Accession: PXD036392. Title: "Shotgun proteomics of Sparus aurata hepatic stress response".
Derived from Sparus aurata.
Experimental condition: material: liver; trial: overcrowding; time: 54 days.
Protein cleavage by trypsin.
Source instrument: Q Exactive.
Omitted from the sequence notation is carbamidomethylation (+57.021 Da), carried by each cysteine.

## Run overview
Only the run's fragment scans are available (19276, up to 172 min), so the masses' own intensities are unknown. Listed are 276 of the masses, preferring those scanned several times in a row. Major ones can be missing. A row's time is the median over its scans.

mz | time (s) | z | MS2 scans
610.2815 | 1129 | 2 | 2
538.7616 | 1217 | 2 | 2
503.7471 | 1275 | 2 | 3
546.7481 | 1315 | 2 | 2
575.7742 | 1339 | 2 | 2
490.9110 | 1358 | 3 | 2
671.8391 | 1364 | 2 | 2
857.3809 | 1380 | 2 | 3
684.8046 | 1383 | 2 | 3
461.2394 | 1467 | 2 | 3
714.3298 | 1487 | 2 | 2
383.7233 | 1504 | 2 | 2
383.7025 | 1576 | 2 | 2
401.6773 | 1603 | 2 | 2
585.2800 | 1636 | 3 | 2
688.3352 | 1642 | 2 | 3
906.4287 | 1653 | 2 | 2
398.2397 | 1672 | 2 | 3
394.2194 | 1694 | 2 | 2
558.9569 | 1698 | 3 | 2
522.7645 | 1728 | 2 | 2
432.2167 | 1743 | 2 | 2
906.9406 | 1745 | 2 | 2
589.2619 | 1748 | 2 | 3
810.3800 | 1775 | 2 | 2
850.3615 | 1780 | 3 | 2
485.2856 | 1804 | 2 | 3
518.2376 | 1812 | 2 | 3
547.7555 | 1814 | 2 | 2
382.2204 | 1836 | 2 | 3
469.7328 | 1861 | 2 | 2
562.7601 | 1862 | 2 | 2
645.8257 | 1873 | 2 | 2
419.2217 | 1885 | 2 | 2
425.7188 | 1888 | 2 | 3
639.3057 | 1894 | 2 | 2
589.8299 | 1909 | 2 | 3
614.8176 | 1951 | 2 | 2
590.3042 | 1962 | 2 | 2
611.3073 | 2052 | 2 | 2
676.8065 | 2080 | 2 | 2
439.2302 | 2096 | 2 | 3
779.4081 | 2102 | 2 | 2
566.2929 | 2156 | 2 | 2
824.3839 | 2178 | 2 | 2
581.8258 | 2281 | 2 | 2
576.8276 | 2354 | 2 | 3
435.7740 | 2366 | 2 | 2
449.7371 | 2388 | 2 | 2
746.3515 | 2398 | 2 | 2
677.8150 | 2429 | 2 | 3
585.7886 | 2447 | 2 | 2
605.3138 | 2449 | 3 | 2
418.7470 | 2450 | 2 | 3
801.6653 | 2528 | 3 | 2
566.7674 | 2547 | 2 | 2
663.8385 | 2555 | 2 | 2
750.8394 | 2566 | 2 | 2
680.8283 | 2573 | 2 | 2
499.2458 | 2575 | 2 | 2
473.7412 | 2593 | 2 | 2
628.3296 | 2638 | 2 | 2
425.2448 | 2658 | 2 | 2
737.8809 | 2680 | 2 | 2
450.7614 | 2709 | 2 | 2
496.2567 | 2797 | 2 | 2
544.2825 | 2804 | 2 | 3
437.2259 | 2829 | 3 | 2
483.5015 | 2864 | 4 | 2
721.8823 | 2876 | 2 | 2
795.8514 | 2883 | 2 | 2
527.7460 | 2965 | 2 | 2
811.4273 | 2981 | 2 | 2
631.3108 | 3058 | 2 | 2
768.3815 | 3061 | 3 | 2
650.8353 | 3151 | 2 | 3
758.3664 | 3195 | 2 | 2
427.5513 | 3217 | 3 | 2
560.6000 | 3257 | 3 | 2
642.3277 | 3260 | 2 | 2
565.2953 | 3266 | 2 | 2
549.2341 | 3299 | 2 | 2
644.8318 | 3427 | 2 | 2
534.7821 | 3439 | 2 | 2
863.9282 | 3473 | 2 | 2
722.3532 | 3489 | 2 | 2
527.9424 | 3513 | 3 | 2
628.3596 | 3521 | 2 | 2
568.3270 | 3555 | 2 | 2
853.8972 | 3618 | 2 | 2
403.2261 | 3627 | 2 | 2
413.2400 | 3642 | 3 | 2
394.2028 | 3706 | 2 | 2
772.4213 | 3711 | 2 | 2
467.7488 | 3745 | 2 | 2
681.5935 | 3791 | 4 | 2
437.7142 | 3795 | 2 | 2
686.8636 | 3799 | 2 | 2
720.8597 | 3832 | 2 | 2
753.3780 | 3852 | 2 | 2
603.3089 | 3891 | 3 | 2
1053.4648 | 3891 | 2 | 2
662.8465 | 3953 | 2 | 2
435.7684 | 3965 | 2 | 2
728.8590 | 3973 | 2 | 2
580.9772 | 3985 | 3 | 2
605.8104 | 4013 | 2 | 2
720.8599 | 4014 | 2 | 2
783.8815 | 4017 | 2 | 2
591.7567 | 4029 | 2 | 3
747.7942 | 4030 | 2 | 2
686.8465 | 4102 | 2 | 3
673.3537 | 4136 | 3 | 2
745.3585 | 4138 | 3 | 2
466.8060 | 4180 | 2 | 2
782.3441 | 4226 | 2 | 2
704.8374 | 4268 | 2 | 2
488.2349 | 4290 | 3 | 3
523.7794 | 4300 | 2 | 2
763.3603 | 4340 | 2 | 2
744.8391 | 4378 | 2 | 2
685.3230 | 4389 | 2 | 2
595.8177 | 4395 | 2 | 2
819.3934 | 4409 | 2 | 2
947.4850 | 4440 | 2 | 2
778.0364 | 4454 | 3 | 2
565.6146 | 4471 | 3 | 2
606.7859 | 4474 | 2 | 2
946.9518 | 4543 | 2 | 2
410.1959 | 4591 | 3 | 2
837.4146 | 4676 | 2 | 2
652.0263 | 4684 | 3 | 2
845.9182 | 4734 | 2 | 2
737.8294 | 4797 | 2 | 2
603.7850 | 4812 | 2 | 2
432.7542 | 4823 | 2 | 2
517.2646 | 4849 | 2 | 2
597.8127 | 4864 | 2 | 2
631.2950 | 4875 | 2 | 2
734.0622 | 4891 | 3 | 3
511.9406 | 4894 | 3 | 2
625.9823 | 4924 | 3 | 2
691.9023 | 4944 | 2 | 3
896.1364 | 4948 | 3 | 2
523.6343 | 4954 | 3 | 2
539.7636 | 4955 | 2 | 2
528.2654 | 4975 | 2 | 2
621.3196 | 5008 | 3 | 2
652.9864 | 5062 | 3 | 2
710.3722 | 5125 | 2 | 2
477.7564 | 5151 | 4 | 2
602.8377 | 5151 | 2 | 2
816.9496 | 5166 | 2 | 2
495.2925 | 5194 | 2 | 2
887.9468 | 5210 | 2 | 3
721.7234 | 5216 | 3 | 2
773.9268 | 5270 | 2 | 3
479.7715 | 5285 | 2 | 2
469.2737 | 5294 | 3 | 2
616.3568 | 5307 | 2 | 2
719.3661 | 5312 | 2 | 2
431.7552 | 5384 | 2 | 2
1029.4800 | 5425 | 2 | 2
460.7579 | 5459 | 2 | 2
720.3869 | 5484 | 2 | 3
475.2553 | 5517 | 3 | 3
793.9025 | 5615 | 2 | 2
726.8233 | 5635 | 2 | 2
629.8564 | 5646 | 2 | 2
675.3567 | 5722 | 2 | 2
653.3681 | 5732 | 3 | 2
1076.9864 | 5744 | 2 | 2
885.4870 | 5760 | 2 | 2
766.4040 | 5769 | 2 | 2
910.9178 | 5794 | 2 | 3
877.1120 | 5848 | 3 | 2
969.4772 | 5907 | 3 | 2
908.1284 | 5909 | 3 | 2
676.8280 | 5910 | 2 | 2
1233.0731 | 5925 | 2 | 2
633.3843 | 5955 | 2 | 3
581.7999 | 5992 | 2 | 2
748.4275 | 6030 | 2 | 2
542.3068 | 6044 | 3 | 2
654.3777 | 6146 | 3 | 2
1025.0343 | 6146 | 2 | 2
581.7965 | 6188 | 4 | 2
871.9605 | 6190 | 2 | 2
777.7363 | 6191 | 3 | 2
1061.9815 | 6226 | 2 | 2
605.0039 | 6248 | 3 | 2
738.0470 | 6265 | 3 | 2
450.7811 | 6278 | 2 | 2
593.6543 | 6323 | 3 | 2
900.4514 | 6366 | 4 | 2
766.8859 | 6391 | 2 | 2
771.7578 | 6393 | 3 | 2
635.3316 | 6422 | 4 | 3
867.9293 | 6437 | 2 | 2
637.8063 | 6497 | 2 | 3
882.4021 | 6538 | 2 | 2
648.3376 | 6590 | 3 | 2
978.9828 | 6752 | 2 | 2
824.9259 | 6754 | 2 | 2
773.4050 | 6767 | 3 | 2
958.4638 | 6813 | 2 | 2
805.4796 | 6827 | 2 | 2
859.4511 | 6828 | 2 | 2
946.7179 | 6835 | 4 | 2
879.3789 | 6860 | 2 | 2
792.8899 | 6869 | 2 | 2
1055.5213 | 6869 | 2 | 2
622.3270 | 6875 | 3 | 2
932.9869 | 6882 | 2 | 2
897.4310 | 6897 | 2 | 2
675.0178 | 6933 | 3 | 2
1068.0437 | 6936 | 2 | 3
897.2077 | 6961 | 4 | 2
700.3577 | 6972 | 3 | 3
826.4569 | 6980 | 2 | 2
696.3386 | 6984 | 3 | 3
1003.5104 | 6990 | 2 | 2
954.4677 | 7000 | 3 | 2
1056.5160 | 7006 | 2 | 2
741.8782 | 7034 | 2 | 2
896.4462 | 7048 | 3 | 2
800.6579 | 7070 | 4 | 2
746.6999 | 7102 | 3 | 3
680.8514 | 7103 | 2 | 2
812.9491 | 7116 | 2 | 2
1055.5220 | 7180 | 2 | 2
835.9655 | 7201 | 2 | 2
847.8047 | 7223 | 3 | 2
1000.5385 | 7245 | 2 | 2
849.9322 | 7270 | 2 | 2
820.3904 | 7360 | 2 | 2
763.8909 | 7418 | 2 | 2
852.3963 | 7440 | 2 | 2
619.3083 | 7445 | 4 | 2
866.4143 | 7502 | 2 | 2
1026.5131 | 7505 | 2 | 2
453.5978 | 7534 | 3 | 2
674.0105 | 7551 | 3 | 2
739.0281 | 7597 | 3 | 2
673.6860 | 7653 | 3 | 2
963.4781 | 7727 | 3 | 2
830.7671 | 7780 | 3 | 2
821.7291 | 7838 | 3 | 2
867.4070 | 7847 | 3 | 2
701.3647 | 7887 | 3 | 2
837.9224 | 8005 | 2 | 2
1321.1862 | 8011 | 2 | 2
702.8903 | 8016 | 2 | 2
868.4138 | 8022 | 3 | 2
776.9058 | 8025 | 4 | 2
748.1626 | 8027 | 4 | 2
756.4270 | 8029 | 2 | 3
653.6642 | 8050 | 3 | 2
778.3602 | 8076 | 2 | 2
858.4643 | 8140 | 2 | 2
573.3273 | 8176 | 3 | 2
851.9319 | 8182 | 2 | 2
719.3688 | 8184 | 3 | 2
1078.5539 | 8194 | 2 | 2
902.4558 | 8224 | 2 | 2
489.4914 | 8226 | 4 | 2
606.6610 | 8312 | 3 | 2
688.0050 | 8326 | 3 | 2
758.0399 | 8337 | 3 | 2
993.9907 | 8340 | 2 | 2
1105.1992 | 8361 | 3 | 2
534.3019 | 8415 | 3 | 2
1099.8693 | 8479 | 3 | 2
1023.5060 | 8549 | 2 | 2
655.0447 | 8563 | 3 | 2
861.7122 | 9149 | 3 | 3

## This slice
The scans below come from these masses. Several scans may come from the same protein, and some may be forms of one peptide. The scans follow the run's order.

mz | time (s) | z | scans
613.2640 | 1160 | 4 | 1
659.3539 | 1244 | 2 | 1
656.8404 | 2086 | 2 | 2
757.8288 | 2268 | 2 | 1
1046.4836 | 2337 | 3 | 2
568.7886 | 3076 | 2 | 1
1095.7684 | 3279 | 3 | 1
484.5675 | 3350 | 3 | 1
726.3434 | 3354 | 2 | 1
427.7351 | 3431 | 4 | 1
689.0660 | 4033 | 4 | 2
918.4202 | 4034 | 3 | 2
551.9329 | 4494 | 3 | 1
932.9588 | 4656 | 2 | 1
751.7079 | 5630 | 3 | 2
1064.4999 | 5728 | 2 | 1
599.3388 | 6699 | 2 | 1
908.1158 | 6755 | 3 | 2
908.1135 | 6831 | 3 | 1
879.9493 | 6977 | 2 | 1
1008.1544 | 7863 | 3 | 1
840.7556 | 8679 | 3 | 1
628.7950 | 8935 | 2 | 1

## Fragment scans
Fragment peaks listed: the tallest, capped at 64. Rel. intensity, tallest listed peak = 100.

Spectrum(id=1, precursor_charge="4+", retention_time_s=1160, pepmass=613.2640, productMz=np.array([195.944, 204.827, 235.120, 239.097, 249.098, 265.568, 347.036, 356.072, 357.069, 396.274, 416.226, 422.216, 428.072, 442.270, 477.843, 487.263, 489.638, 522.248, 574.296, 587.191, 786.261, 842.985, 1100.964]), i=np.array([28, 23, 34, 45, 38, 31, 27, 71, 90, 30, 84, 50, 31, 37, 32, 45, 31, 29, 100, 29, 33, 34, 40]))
Sequence: HPQPEADSGGNHCTTSAESAGPSR
Chance of being right: 60%
Other candidates: something else (40%)
Source protein: UBX domain protein 7 (UBXN7, A0A671UWH3), if the peptide is right
Identified fragments: 574.296 = y6; 416.226 = y4; 487.263 = y5; 235.120 = b2

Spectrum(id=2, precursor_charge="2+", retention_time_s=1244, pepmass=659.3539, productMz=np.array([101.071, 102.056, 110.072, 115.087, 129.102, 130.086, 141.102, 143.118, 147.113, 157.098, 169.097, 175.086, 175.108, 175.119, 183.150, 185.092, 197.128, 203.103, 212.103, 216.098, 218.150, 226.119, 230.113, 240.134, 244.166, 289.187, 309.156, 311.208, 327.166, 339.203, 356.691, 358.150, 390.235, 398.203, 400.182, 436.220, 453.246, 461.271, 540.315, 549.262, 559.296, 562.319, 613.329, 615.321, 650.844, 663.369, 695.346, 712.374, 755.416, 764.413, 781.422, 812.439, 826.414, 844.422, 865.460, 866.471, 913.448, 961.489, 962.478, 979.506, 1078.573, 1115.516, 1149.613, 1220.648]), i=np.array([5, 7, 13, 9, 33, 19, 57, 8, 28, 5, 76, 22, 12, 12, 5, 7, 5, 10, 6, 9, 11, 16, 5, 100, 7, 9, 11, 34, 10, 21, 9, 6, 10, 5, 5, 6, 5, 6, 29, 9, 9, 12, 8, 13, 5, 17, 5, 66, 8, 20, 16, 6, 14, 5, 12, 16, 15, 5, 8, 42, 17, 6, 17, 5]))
Sequence: PAAVNTTTTATAAK
Chance of being right: 99%
Source protein: WASH complex subunit 2-like (washc2c, A0A671YUX0)
Identified fragments: 240.134 = b3; 169.097 = b2; 141.102 = a2; 979.506 = y10; 311.208 = a4; 129.102 = y1-H2O; 147.113 = y1; 339.203 = b4; 764.413 = y8; 130.086 = y1-NH3; 1149.613 = y12; 1078.573 = y11; 663.369 = y7; 865.460 = y9; 175.108 = internal TT-CO; 562.319 = y6; 218.150 = y2; 390.235 = y4; 203.103 = internal TT; 216.098 = internal NT; 289.187 = y3; 962.478 = y10-NH3; 185.092 = internal TT-H2O; 461.271 = y5; 436.220 = b5-NH3; 1220.648 = y13; 650.844 = precursor-NH3 2+; 961.489 = y10-H2O; 453.246 = b5

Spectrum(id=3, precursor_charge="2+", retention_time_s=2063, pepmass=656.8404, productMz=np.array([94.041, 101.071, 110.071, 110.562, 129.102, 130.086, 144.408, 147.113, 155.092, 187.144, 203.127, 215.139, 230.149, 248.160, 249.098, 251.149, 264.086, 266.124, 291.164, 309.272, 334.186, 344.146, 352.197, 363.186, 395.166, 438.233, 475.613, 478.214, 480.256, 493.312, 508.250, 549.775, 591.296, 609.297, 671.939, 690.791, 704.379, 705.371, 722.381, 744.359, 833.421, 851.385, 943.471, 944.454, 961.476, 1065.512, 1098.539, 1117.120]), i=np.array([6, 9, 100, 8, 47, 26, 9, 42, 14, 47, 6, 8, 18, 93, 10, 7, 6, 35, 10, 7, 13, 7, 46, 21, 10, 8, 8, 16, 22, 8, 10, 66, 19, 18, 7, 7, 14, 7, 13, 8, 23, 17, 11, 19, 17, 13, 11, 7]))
Sequence: TLHQEILDDTK
Chance of being right: 99%
Source protein: Annexin (ANXA1, A0A671W6F6)
Identified fragments: 110.071 = H immonium; 248.160 = y2; 549.775 = y9 2+; 187.144 = a2; 129.102 = y1-H2O; 352.197 = b3; 147.113 = y1; 266.124 = internal HQ; 130.086 = y1-NH3; 833.421 = y7; 480.256 = b4; 363.186 = y3; 944.454 = y8-NH3; 591.296 = y5; 609.297 = b5; 230.149 = y2-H2O; 961.476 = y8; 478.214 = y4; 704.379 = y6; 334.186 = b3-H2O; 722.381 = b6; 1065.512 = b9; 943.471 = y8-H2O; 1098.539 = y9; 508.250 = internal LHQE; 395.166 = internal HQE; 101.071 = Q immonium; 215.139 = b2; 344.146 = internal LDD; 251.149 = internal LH

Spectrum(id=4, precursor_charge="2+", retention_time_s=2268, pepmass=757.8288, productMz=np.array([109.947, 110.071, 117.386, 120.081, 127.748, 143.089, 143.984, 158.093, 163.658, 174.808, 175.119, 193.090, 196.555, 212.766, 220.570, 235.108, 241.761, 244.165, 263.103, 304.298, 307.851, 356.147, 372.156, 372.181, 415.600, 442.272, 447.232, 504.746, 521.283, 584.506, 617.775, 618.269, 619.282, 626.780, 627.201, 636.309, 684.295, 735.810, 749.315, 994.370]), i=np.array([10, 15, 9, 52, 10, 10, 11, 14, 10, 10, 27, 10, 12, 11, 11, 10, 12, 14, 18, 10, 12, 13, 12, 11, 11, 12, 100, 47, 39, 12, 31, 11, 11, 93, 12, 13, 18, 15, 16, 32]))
Sequence: FDEDDTRDAQFR
Chance of being right: 99%
Source protein: Serpin B6 (LOC115569725, A0A671Z2S5)
Identified fragments: 447.232 = y7 2+; 626.780 = y10 2+; 120.081 = F immonium; 504.746 = y8 2+; 521.283 = y4; 994.370 = b8; 617.775 = y10-H2O 2+; 175.119 = y1; 684.295 = y11 2+; 263.103 = b2; 749.315 = precursor-NH3 2+; 158.093 = y1-NH3; 636.309 = y5; 618.269 = y10-NH3 2+; 619.282 = y5-NH3; 235.108 = a2

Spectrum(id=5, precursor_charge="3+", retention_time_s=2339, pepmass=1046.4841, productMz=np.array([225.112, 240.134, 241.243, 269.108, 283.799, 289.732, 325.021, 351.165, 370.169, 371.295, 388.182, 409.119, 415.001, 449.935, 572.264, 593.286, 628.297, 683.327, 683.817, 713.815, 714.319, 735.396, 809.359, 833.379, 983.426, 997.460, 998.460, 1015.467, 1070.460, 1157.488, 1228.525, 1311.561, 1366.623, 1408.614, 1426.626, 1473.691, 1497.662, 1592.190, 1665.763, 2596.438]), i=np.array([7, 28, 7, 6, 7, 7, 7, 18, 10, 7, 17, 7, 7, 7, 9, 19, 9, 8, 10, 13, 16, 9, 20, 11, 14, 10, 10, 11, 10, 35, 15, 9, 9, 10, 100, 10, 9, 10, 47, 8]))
Sequence: TASQPSPTSSAPSTTAPAAPTASSSSSETSTER
Chance of being right: 90%
Source protein: UV excision repair protein RAD23 (RAD23B, A0A671VE17)
Identified fragments: 1426.626 = y14; 1665.763 = y17; 1157.488 = y11; 240.134 = internal APA; 809.359 = y7; 593.286 = y5; 388.182 = b4; 714.319 = y14 2+ 13C; 1228.525 = y12; 983.426 = y9; 713.815 = y14 2+; 833.379 = y17 2+; 1015.467 = b11; 370.169 = b4-H2O; 998.460 = b11-H2O 13C; 997.460 = b11-H2O; 1070.460 = y10; 1408.614 = y14-H2O; 1366.623 = y29-H2O 2+; 572.264 = b6; 1497.662 = y15; 1311.561 = y13-H2O

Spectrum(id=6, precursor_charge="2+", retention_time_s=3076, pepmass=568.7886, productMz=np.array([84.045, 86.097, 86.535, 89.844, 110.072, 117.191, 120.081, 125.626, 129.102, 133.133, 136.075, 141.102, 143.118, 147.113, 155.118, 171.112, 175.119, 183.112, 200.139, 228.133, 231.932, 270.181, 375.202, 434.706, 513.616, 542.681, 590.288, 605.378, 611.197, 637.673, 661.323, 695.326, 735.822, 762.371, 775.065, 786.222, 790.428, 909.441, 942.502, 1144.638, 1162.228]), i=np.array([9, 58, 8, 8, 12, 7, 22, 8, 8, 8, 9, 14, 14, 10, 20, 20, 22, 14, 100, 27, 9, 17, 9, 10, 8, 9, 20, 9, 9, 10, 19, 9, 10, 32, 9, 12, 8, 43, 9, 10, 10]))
Sequence: NIFTAAQSER
Chance of being right: 99%
Source protein: Sulfotransferase (LOC115575713, A0A671Z0V8)
Identified fragments: 200.139 = a2; 86.097 = L/I immonium; 909.441 = y8; 762.371 = y7; 228.133 = b2; 120.081 = F immonium; 175.119 = y1; 590.288 = y5; 661.323 = y6; 84.045 = E-H2O immonium; 375.202 = b3

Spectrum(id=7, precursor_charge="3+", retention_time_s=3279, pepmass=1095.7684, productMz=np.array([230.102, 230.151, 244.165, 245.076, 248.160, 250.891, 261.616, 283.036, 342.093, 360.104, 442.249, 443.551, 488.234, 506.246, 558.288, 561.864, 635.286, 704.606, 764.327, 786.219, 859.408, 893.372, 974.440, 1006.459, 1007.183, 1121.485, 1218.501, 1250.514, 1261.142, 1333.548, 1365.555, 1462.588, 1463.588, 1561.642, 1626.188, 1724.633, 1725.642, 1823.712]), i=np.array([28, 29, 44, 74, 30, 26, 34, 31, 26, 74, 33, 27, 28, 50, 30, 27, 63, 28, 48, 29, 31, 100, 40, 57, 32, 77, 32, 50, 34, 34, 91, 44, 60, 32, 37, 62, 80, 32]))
Sequence: TKEQATEADEDDEVDDEDEDLEEEEETK
Chance of being right: 99%
Source protein: Calreticulin (calr3b, A0A671YW03)
Identified fragments: 893.372 = y7; 1365.555 = y11; 1725.642 = y14 13C; 1121.485 = y9; 245.076 = internal DE; 360.104 = internal DED; 635.286 = y5; 1724.633 = y14; 1463.588 = b13 13C; 1006.459 = y8; 506.246 = y4; 1250.514 = y10; 764.327 = y6; 1462.588 = b13; 974.440 = b9; 1333.548 = b12; 1561.642 = b14; 1218.501 = b11; 1823.712 = y15; 859.408 = b8; 248.160 = y2; 558.288 = b5; 230.151 = b2; 488.234 = y4-H2O; 342.093 = internal DED-H2O

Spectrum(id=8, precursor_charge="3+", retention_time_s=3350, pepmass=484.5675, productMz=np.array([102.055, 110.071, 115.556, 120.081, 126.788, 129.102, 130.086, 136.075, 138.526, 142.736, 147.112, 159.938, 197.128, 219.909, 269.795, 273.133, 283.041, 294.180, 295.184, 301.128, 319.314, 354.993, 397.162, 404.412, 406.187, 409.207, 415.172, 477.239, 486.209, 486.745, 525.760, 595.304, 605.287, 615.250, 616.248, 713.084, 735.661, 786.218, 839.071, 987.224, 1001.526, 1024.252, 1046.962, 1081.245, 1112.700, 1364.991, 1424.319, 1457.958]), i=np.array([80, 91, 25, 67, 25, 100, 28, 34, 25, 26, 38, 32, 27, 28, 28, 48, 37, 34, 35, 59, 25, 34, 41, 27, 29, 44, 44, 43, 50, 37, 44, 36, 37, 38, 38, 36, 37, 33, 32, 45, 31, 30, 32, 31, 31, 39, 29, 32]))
Sequence: HYNAELESVDFK
Chance of being right: 90%
Source protein: Serpin B6 (LOC115569725, A0A671Z2S5)
Identified fragments: 129.102 = y1-H2O; 110.071 = H immonium; 102.055 = E immonium; 120.081 = F immonium; 301.128 = b2; 486.209 = b4; 273.133 = a2; 409.207 = y3; 415.172 = b3; 397.162 = b3-H2O; 147.112 = y1; 615.250 = b5; 595.304 = y5; 136.075 = Y immonium; 294.180 = y2; 130.086 = y1-NH3

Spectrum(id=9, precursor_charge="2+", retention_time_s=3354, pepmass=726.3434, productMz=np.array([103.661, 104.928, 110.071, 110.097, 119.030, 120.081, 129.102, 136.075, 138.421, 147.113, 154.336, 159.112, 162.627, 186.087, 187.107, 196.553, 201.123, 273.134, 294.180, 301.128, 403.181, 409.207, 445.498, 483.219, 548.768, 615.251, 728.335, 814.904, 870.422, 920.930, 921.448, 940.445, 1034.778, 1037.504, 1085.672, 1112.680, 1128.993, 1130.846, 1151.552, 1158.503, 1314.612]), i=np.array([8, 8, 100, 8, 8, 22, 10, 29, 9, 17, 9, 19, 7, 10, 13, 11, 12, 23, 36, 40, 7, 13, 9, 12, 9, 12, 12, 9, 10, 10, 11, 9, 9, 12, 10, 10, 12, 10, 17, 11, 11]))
The same neutral mass as scan 8, at another charge and at about the same time. The peaks in common include that scan's b2, b5, y1, y2 and y3.
Sequence: HYNAELESVDFK
Chance of being right: 99%
Source protein: Serpin B6 (LOC115569725, A0A671Z2S5)
Identified fragments: 110.071 = H immonium; 301.128 = b2; 294.180 = y2; 136.075 = Y immonium; 273.134 = a2; 120.081 = F immonium; 159.112 = internal SV-CO; 147.113 = y1; 1151.552 = y10; 187.107 = internal SV; 409.207 = y3; 728.335 = b6; 615.251 = b5; 1037.504 = y9; 1158.503 = b10; 1314.612 = y11; 129.102 = y1-H2O; 186.087 = internal NA

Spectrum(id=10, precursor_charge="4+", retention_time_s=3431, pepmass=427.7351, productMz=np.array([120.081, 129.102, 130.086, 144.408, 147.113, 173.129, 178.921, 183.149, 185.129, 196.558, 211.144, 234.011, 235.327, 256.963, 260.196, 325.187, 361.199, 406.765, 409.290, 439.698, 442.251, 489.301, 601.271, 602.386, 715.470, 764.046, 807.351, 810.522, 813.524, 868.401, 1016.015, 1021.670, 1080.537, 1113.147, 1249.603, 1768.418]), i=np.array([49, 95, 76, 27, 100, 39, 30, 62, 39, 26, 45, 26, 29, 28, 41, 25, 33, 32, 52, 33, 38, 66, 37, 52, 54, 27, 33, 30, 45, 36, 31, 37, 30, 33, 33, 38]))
Sequence: ASQHTFSHPLLAASLK
Chance of being right: 90%
Source protein: Transducin beta like 2 (TBL2, A0A671YB65)
Identified fragments: 147.113 = y1; 129.102 = y1-H2O; 130.086 = y1-NH3; 489.301 = y5; 715.470 = y7; 602.386 = y6; 120.081 = F immonium; 260.196 = y2; 439.698 = b8-H2O 2+; 406.765 = y8 2+

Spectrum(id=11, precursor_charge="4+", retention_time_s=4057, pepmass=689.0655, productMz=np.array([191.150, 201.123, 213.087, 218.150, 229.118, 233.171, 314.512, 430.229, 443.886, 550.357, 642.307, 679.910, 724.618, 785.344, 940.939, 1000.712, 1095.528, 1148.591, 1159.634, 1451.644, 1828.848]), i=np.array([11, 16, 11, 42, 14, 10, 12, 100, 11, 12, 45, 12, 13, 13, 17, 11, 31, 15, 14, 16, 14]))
Sequence: IDDADDTKPEEWDKPENIPDPDAK
Chance of being right: 60%
Other candidates: something else (40%)
Source protein: Calreticulin (calr3b, A0A671YW03), if the peptide is right
Identified fragments: 430.229 = y4; 642.307 = y6; 218.150 = y2; 1095.528 = y10; 201.123 = a2; 229.118 = b2; 785.344 = internal PEEWDK; 213.087 = internal PD

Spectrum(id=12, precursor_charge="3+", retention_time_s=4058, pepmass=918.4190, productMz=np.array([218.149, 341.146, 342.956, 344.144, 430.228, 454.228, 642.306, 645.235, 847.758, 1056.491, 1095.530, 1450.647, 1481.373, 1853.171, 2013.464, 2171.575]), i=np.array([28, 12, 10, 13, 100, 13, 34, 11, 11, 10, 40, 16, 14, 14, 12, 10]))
Sequence: IDDADDTKPEEWDKPENIPDPDAK
Chance of being right: 90%
Source protein: Calreticulin (calr3b, A0A671YW03)
Identified fragments: 430.228 = y4; 1095.530 = y10; 642.306 = y6; 218.149 = y2; 344.144 = b3; 454.228 = internal PENI; 341.146 = internal PEN; 645.235 = b6

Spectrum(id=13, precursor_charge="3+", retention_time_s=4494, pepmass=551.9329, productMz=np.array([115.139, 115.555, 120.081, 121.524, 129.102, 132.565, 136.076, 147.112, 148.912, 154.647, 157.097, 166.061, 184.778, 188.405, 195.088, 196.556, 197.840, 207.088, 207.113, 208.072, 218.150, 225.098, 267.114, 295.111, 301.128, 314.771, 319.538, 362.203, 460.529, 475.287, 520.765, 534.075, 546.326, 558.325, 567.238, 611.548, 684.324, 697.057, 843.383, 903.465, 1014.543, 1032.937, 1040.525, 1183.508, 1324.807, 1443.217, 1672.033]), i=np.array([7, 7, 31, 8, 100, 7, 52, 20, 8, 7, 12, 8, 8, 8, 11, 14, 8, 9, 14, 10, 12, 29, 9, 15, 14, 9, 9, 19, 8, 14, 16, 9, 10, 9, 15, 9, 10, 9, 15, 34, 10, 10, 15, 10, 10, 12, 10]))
Sequence: GVMYYHGGGWALGSAK
Chance of being right: 99%
Source protein: Neutral cholesterol ester hydrolase 1 (nceh1a, A0A671WPV2)
Identified fragments: 129.102 = a2; 136.076 = Y immonium; 903.465 = y10; 147.112 = y1; 362.203 = y4; 520.765 = y11 2+; 1040.525 = y11; 295.111 = internal MY; 301.128 = internal YH; 475.287 = y5; 218.150 = y2; 157.097 = b2; 195.088 = internal HG; 546.326 = y6; 267.114 = internal MY-CO

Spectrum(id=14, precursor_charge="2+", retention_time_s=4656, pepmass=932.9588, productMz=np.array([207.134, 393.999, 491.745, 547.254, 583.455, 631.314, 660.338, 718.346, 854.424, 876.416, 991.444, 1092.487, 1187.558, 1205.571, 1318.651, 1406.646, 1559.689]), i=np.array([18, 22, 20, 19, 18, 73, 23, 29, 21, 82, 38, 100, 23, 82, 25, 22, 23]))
Sequence: ISSMQILTDGTSPGGGTSR
Chance of being right: 90%
Source protein: Zinc finger, FYVE domain containing 21 (ZFYVE21, A0A671XJE4)
Identified fragments: 1092.487 = y12; 1205.571 = y13; 876.416 = y10; 631.314 = y7; 991.444 = y11; 718.346 = y8; 1318.651 = y14; 1187.558 = y13-H2O; 660.338 = b6; 547.254 = b5

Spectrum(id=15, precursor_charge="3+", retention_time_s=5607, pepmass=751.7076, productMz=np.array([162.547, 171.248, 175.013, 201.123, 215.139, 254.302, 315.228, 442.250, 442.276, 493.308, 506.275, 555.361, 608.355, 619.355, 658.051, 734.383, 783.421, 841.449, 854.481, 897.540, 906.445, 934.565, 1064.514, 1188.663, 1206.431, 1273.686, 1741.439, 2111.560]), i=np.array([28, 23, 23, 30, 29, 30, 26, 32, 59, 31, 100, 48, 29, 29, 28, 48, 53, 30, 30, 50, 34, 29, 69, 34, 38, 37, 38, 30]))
Sequence: ITVHPGWTGDLGNGNDIAIM[+15.9949]R
Chance of being right: 90%
Source protein: Elastase-1-like (LOC115570425, A0A671XNM8)
Identified fragments: 506.275 = y4; 1064.514 = b10; 442.276 = y4-CH4SO; 555.361 = y5-CH4SO; 734.383 = y6; 841.449 = y8-CH4SO; 619.355 = y5; 215.139 = b2

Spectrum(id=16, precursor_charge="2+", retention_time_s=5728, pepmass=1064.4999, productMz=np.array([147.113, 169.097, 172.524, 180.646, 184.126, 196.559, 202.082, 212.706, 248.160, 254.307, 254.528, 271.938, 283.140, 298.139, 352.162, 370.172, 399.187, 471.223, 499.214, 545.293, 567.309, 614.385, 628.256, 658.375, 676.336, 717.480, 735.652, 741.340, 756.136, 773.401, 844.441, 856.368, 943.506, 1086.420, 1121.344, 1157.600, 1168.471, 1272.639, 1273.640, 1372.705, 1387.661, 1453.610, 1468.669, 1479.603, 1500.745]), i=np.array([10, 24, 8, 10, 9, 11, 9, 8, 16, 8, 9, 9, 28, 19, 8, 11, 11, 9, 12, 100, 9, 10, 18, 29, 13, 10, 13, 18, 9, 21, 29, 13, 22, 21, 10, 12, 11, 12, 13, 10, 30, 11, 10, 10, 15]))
Sequence: PANSEELDDDVVADLPAETK
Chance of being right: 99%
Source protein: Calpain-1 catalytic subunit (CAPN1, A0A671V5F1)
Identified fragments: 545.293 = y5; 1387.661 = y13; 844.441 = y8; 658.375 = y6; 283.140 = b3; 169.097 = b2; 943.506 = y9; 1086.420 = b10; 773.401 = y7; 298.139 = internal PAE; 628.256 = b6; 741.340 = b7; 248.160 = y2; 1500.745 = y14; 856.368 = b8; 1273.640 = y12 13C; 499.214 = b5; 1157.600 = y11; 1272.639 = y12; 1168.471 = b11-NH3; 370.172 = b4; 399.187 = internal PAET; 147.113 = y1; 471.223 = a5; 202.082 = internal NS; 352.162 = b4-H2O

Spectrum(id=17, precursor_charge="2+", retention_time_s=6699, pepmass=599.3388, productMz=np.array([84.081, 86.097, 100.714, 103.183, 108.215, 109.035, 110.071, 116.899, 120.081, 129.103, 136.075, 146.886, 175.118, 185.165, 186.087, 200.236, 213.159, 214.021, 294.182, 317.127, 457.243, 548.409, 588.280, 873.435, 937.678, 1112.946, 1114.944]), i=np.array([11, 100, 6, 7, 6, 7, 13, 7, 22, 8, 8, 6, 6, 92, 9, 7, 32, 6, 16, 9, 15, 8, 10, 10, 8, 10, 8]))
Sequence: LVLVNAMYFK
Chance of being right: 90%
Source protein: Serpin B6 (LOC115569725, A0A671Z2S5)
Identified fragments: 86.097 = L/I immonium; 185.165 = a2; 213.159 = b2; 120.081 = F immonium; 294.182 = y2; 457.243 = y3; 84.081 = K-NH3 immonium; 588.280 = y4; 317.127 = internal NAM; 186.087 = internal NA; 136.075 = Y immonium; 129.103 = y1-H2O

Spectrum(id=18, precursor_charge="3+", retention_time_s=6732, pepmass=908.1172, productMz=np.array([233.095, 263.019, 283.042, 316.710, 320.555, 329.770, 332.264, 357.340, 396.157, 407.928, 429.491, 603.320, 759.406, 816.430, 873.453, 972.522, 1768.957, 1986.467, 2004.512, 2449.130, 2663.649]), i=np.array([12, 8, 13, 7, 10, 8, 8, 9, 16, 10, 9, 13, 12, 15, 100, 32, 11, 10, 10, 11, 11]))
Sequence: TMYISGQLGMDPASGQLVGGGVQAQTR
Chance of being right: 90%
Source protein: 2-iminobutanoate/2-iminopropanoate deaminase (RIDA, A0A671VBT4)
Identified fragments: 873.453 = y9; 972.522 = y10; 396.157 = b3; 816.430 = y8; 603.320 = y5; 233.095 = b2; 759.406 = y7

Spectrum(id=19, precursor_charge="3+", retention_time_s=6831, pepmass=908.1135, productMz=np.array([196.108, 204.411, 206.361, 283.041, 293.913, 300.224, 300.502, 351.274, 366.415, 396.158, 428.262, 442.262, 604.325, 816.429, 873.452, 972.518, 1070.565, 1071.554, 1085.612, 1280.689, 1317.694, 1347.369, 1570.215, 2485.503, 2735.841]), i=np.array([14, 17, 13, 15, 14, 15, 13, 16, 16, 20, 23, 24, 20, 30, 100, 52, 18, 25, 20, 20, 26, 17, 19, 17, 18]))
The same precursor as scan 18, but 2 min later. Recurring here: that scan's b3, y8, y9 and y10.
Sequence: TMYISGQLGMDPASGQLVGGGVQAQTR
Chance of being right: 60%
Other candidates: something else (40%)
Source protein: 2-iminobutanoate/2-iminopropanoate deaminase (RIDA, A0A671VBT4), if the peptide is right
Identified fragments: 873.452 = y9; 972.518 = y10; 816.429 = y8; 396.158 = b3; 1085.612 = y11

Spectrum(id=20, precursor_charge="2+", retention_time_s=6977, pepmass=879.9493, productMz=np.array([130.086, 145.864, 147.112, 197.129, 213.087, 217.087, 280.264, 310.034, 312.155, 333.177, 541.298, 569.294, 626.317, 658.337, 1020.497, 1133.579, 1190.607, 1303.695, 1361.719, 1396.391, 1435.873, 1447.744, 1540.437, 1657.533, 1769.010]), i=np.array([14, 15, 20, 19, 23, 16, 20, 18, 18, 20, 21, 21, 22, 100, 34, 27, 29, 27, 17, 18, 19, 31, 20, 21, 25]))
Sequence: DPVSGLGINFTPVEGEK
Chance of being right: 99%
Source protein: NHERF family PDZ scaffold protein 4b (nherf4b, A0A671U7C5)
Identified fragments: 658.337 = y6; 1020.497 = y9; 1447.744 = y14; 1190.607 = y11; 1303.695 = y12; 1133.579 = y10; 213.087 = b2; 626.317 = b7; 569.294 = b6; 541.298 = a6; 333.177 = y3; 147.112 = y1; 197.129 = internal PV; 312.155 = b3; 130.086 = y1-NH3

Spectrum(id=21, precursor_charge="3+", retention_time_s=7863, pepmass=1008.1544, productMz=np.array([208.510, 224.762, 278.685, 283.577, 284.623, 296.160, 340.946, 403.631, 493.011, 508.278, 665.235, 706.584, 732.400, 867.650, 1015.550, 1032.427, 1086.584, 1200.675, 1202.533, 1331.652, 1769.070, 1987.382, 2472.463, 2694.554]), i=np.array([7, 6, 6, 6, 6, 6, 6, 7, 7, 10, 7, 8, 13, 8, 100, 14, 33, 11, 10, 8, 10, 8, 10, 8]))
Sequence: VSEMGEEGNVVAMSQFQLAPSVIQSQTR
Chance of being right: 60%
Other candidates: something else (40%)
Source protein: CDK5 regulatory subunit associated protein 3 (CDK5RAP3, A0A671WQT3), if the peptide is right
Identified fragments: 1015.550 = y9; 1086.584 = y10; 1032.427 = b10; 732.400 = y6; 1202.533 = b12; 508.278 = y9 2+

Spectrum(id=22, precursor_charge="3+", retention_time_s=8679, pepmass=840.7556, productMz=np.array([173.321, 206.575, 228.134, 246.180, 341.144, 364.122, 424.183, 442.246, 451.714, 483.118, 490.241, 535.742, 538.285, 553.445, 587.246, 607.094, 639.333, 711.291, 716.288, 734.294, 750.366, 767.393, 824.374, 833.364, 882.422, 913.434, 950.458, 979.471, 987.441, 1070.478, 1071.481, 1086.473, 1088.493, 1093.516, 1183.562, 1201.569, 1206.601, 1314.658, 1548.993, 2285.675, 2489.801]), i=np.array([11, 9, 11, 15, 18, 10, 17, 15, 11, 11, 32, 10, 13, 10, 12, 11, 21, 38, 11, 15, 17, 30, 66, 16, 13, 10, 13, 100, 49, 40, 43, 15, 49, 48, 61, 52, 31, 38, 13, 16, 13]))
Sequence: DDELTHIYTLILNPDQTYEVK
Chance of being right: 99%
Source protein: Calreticulin (calr3b, A0A671YW03)
Identified fragments: 979.471 = y8; 824.374 = b7; 1183.562 = b10-H2O; 1201.569 = b10; 987.441 = b8; 1088.493 = b9; 1093.516 = y9; 1071.481 = b9-H2O 13C; 1070.478 = b9-H2O; 711.291 = b6; 1314.658 = b11; 490.241 = y8 2+; 1206.601 = y10; 767.393 = y6; 639.333 = y5; 341.144 = internal PDQ; 750.366 = y6-NH3; 246.180 = y2; 734.294 = internal PDQTYE; 538.285 = y4; 882.422 = y7; 228.134 = internal LN; 535.742 = b9-H2O 2+

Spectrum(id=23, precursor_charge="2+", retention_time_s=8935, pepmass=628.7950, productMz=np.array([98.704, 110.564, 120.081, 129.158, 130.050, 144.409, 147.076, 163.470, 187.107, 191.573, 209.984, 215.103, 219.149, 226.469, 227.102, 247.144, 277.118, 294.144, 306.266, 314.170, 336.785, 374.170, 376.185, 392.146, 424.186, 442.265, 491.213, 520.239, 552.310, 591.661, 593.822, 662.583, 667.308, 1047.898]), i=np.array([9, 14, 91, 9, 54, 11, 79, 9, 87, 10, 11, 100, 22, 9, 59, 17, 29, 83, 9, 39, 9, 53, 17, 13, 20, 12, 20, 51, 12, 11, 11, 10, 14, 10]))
Sequence: no confident match

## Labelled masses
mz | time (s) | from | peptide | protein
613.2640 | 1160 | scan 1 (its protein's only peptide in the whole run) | HPQPEADSGGNHCTTSAESAGPSR (uncertain) | UBXN7, if the peptide is right (rests on one peptide)
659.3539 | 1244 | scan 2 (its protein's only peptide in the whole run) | PAAVNTTTTATAAK | washc2c (rests on one peptide)
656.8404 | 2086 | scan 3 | TLHQEILDDTK | ANXA1
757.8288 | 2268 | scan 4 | FDEDDTRDAQFR | Serpin B6 (A0A671Z2S5)
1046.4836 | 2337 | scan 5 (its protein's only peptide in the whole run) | TASQPSPTSSAPSTTAPAAPTASSSSSETSTER | RAD23B (rests on one peptide)
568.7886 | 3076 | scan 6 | NIFTAAQSER | Sulfotransferase (A0A671Z0V8)
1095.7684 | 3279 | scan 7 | TKEQATEADEDDEVDDEDEDLEEEEETK | calr3b
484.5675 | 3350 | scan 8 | HYNAELESVDFK | Serpin B6 (A0A671Z2S5)
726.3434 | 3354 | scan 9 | HYNAELESVDFK | Serpin B6 (A0A671Z2S5)
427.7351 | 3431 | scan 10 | ASQHTFSHPLLAASLK | TBL2
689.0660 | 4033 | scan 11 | IDDADDTKPEEWDKPENIPDPDAK (uncertain) | calr3b, if the peptide is right
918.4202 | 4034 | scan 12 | IDDADDTKPEEWDKPENIPDPDAK | calr3b
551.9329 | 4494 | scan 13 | GVMYYHGGGWALGSAK | nceh1a
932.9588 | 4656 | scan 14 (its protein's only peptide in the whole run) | ISSMQILTDGTSPGGGTSR | ZFYVE21 (rests on one peptide)
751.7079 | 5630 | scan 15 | ITVHPGWTGDLGNGNDIAIM[+15.9949]R | Elastase-1-like (A0A671XNM8)
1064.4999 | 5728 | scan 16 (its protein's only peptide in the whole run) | PANSEELDDDVVADLPAETK | CAPN1 (rests on one peptide)
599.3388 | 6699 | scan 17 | LVLVNAMYFK | Serpin B6 (A0A671Z2S5)
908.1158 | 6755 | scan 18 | TMYISGQLGMDPASGQLVGGGVQAQTR | RIDA
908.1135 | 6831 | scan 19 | TMYISGQLGMDPASGQLVGGGVQAQTR (uncertain) | RIDA, if the peptide is right
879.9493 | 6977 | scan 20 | DPVSGLGINFTPVEGEK | nherf4b
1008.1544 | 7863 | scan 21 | VSEMGEEGNVVAMSQFQLAPSVIQSQTR (uncertain) | CDK5RAP3, if the peptide is right
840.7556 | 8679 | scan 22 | DDELTHIYTLILNPDQTYEVK | calr3b
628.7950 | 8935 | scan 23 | unassigned | -

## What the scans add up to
- Scans 4, 8, 9 and 17: 3 peptides of Serpin B6 (LOC115569725, A0A671Z2S5). These scans cover residues 151-162, 199-208 and 215-226 of its 424 residues.
- Scans 7, 12 and 22: 3 peptides of Calreticulin (calr3b, A0A671YW03). These scans cover residues 164-184, 224-247 and 372-399 of its 446 residues. Scan 11 may belong here too.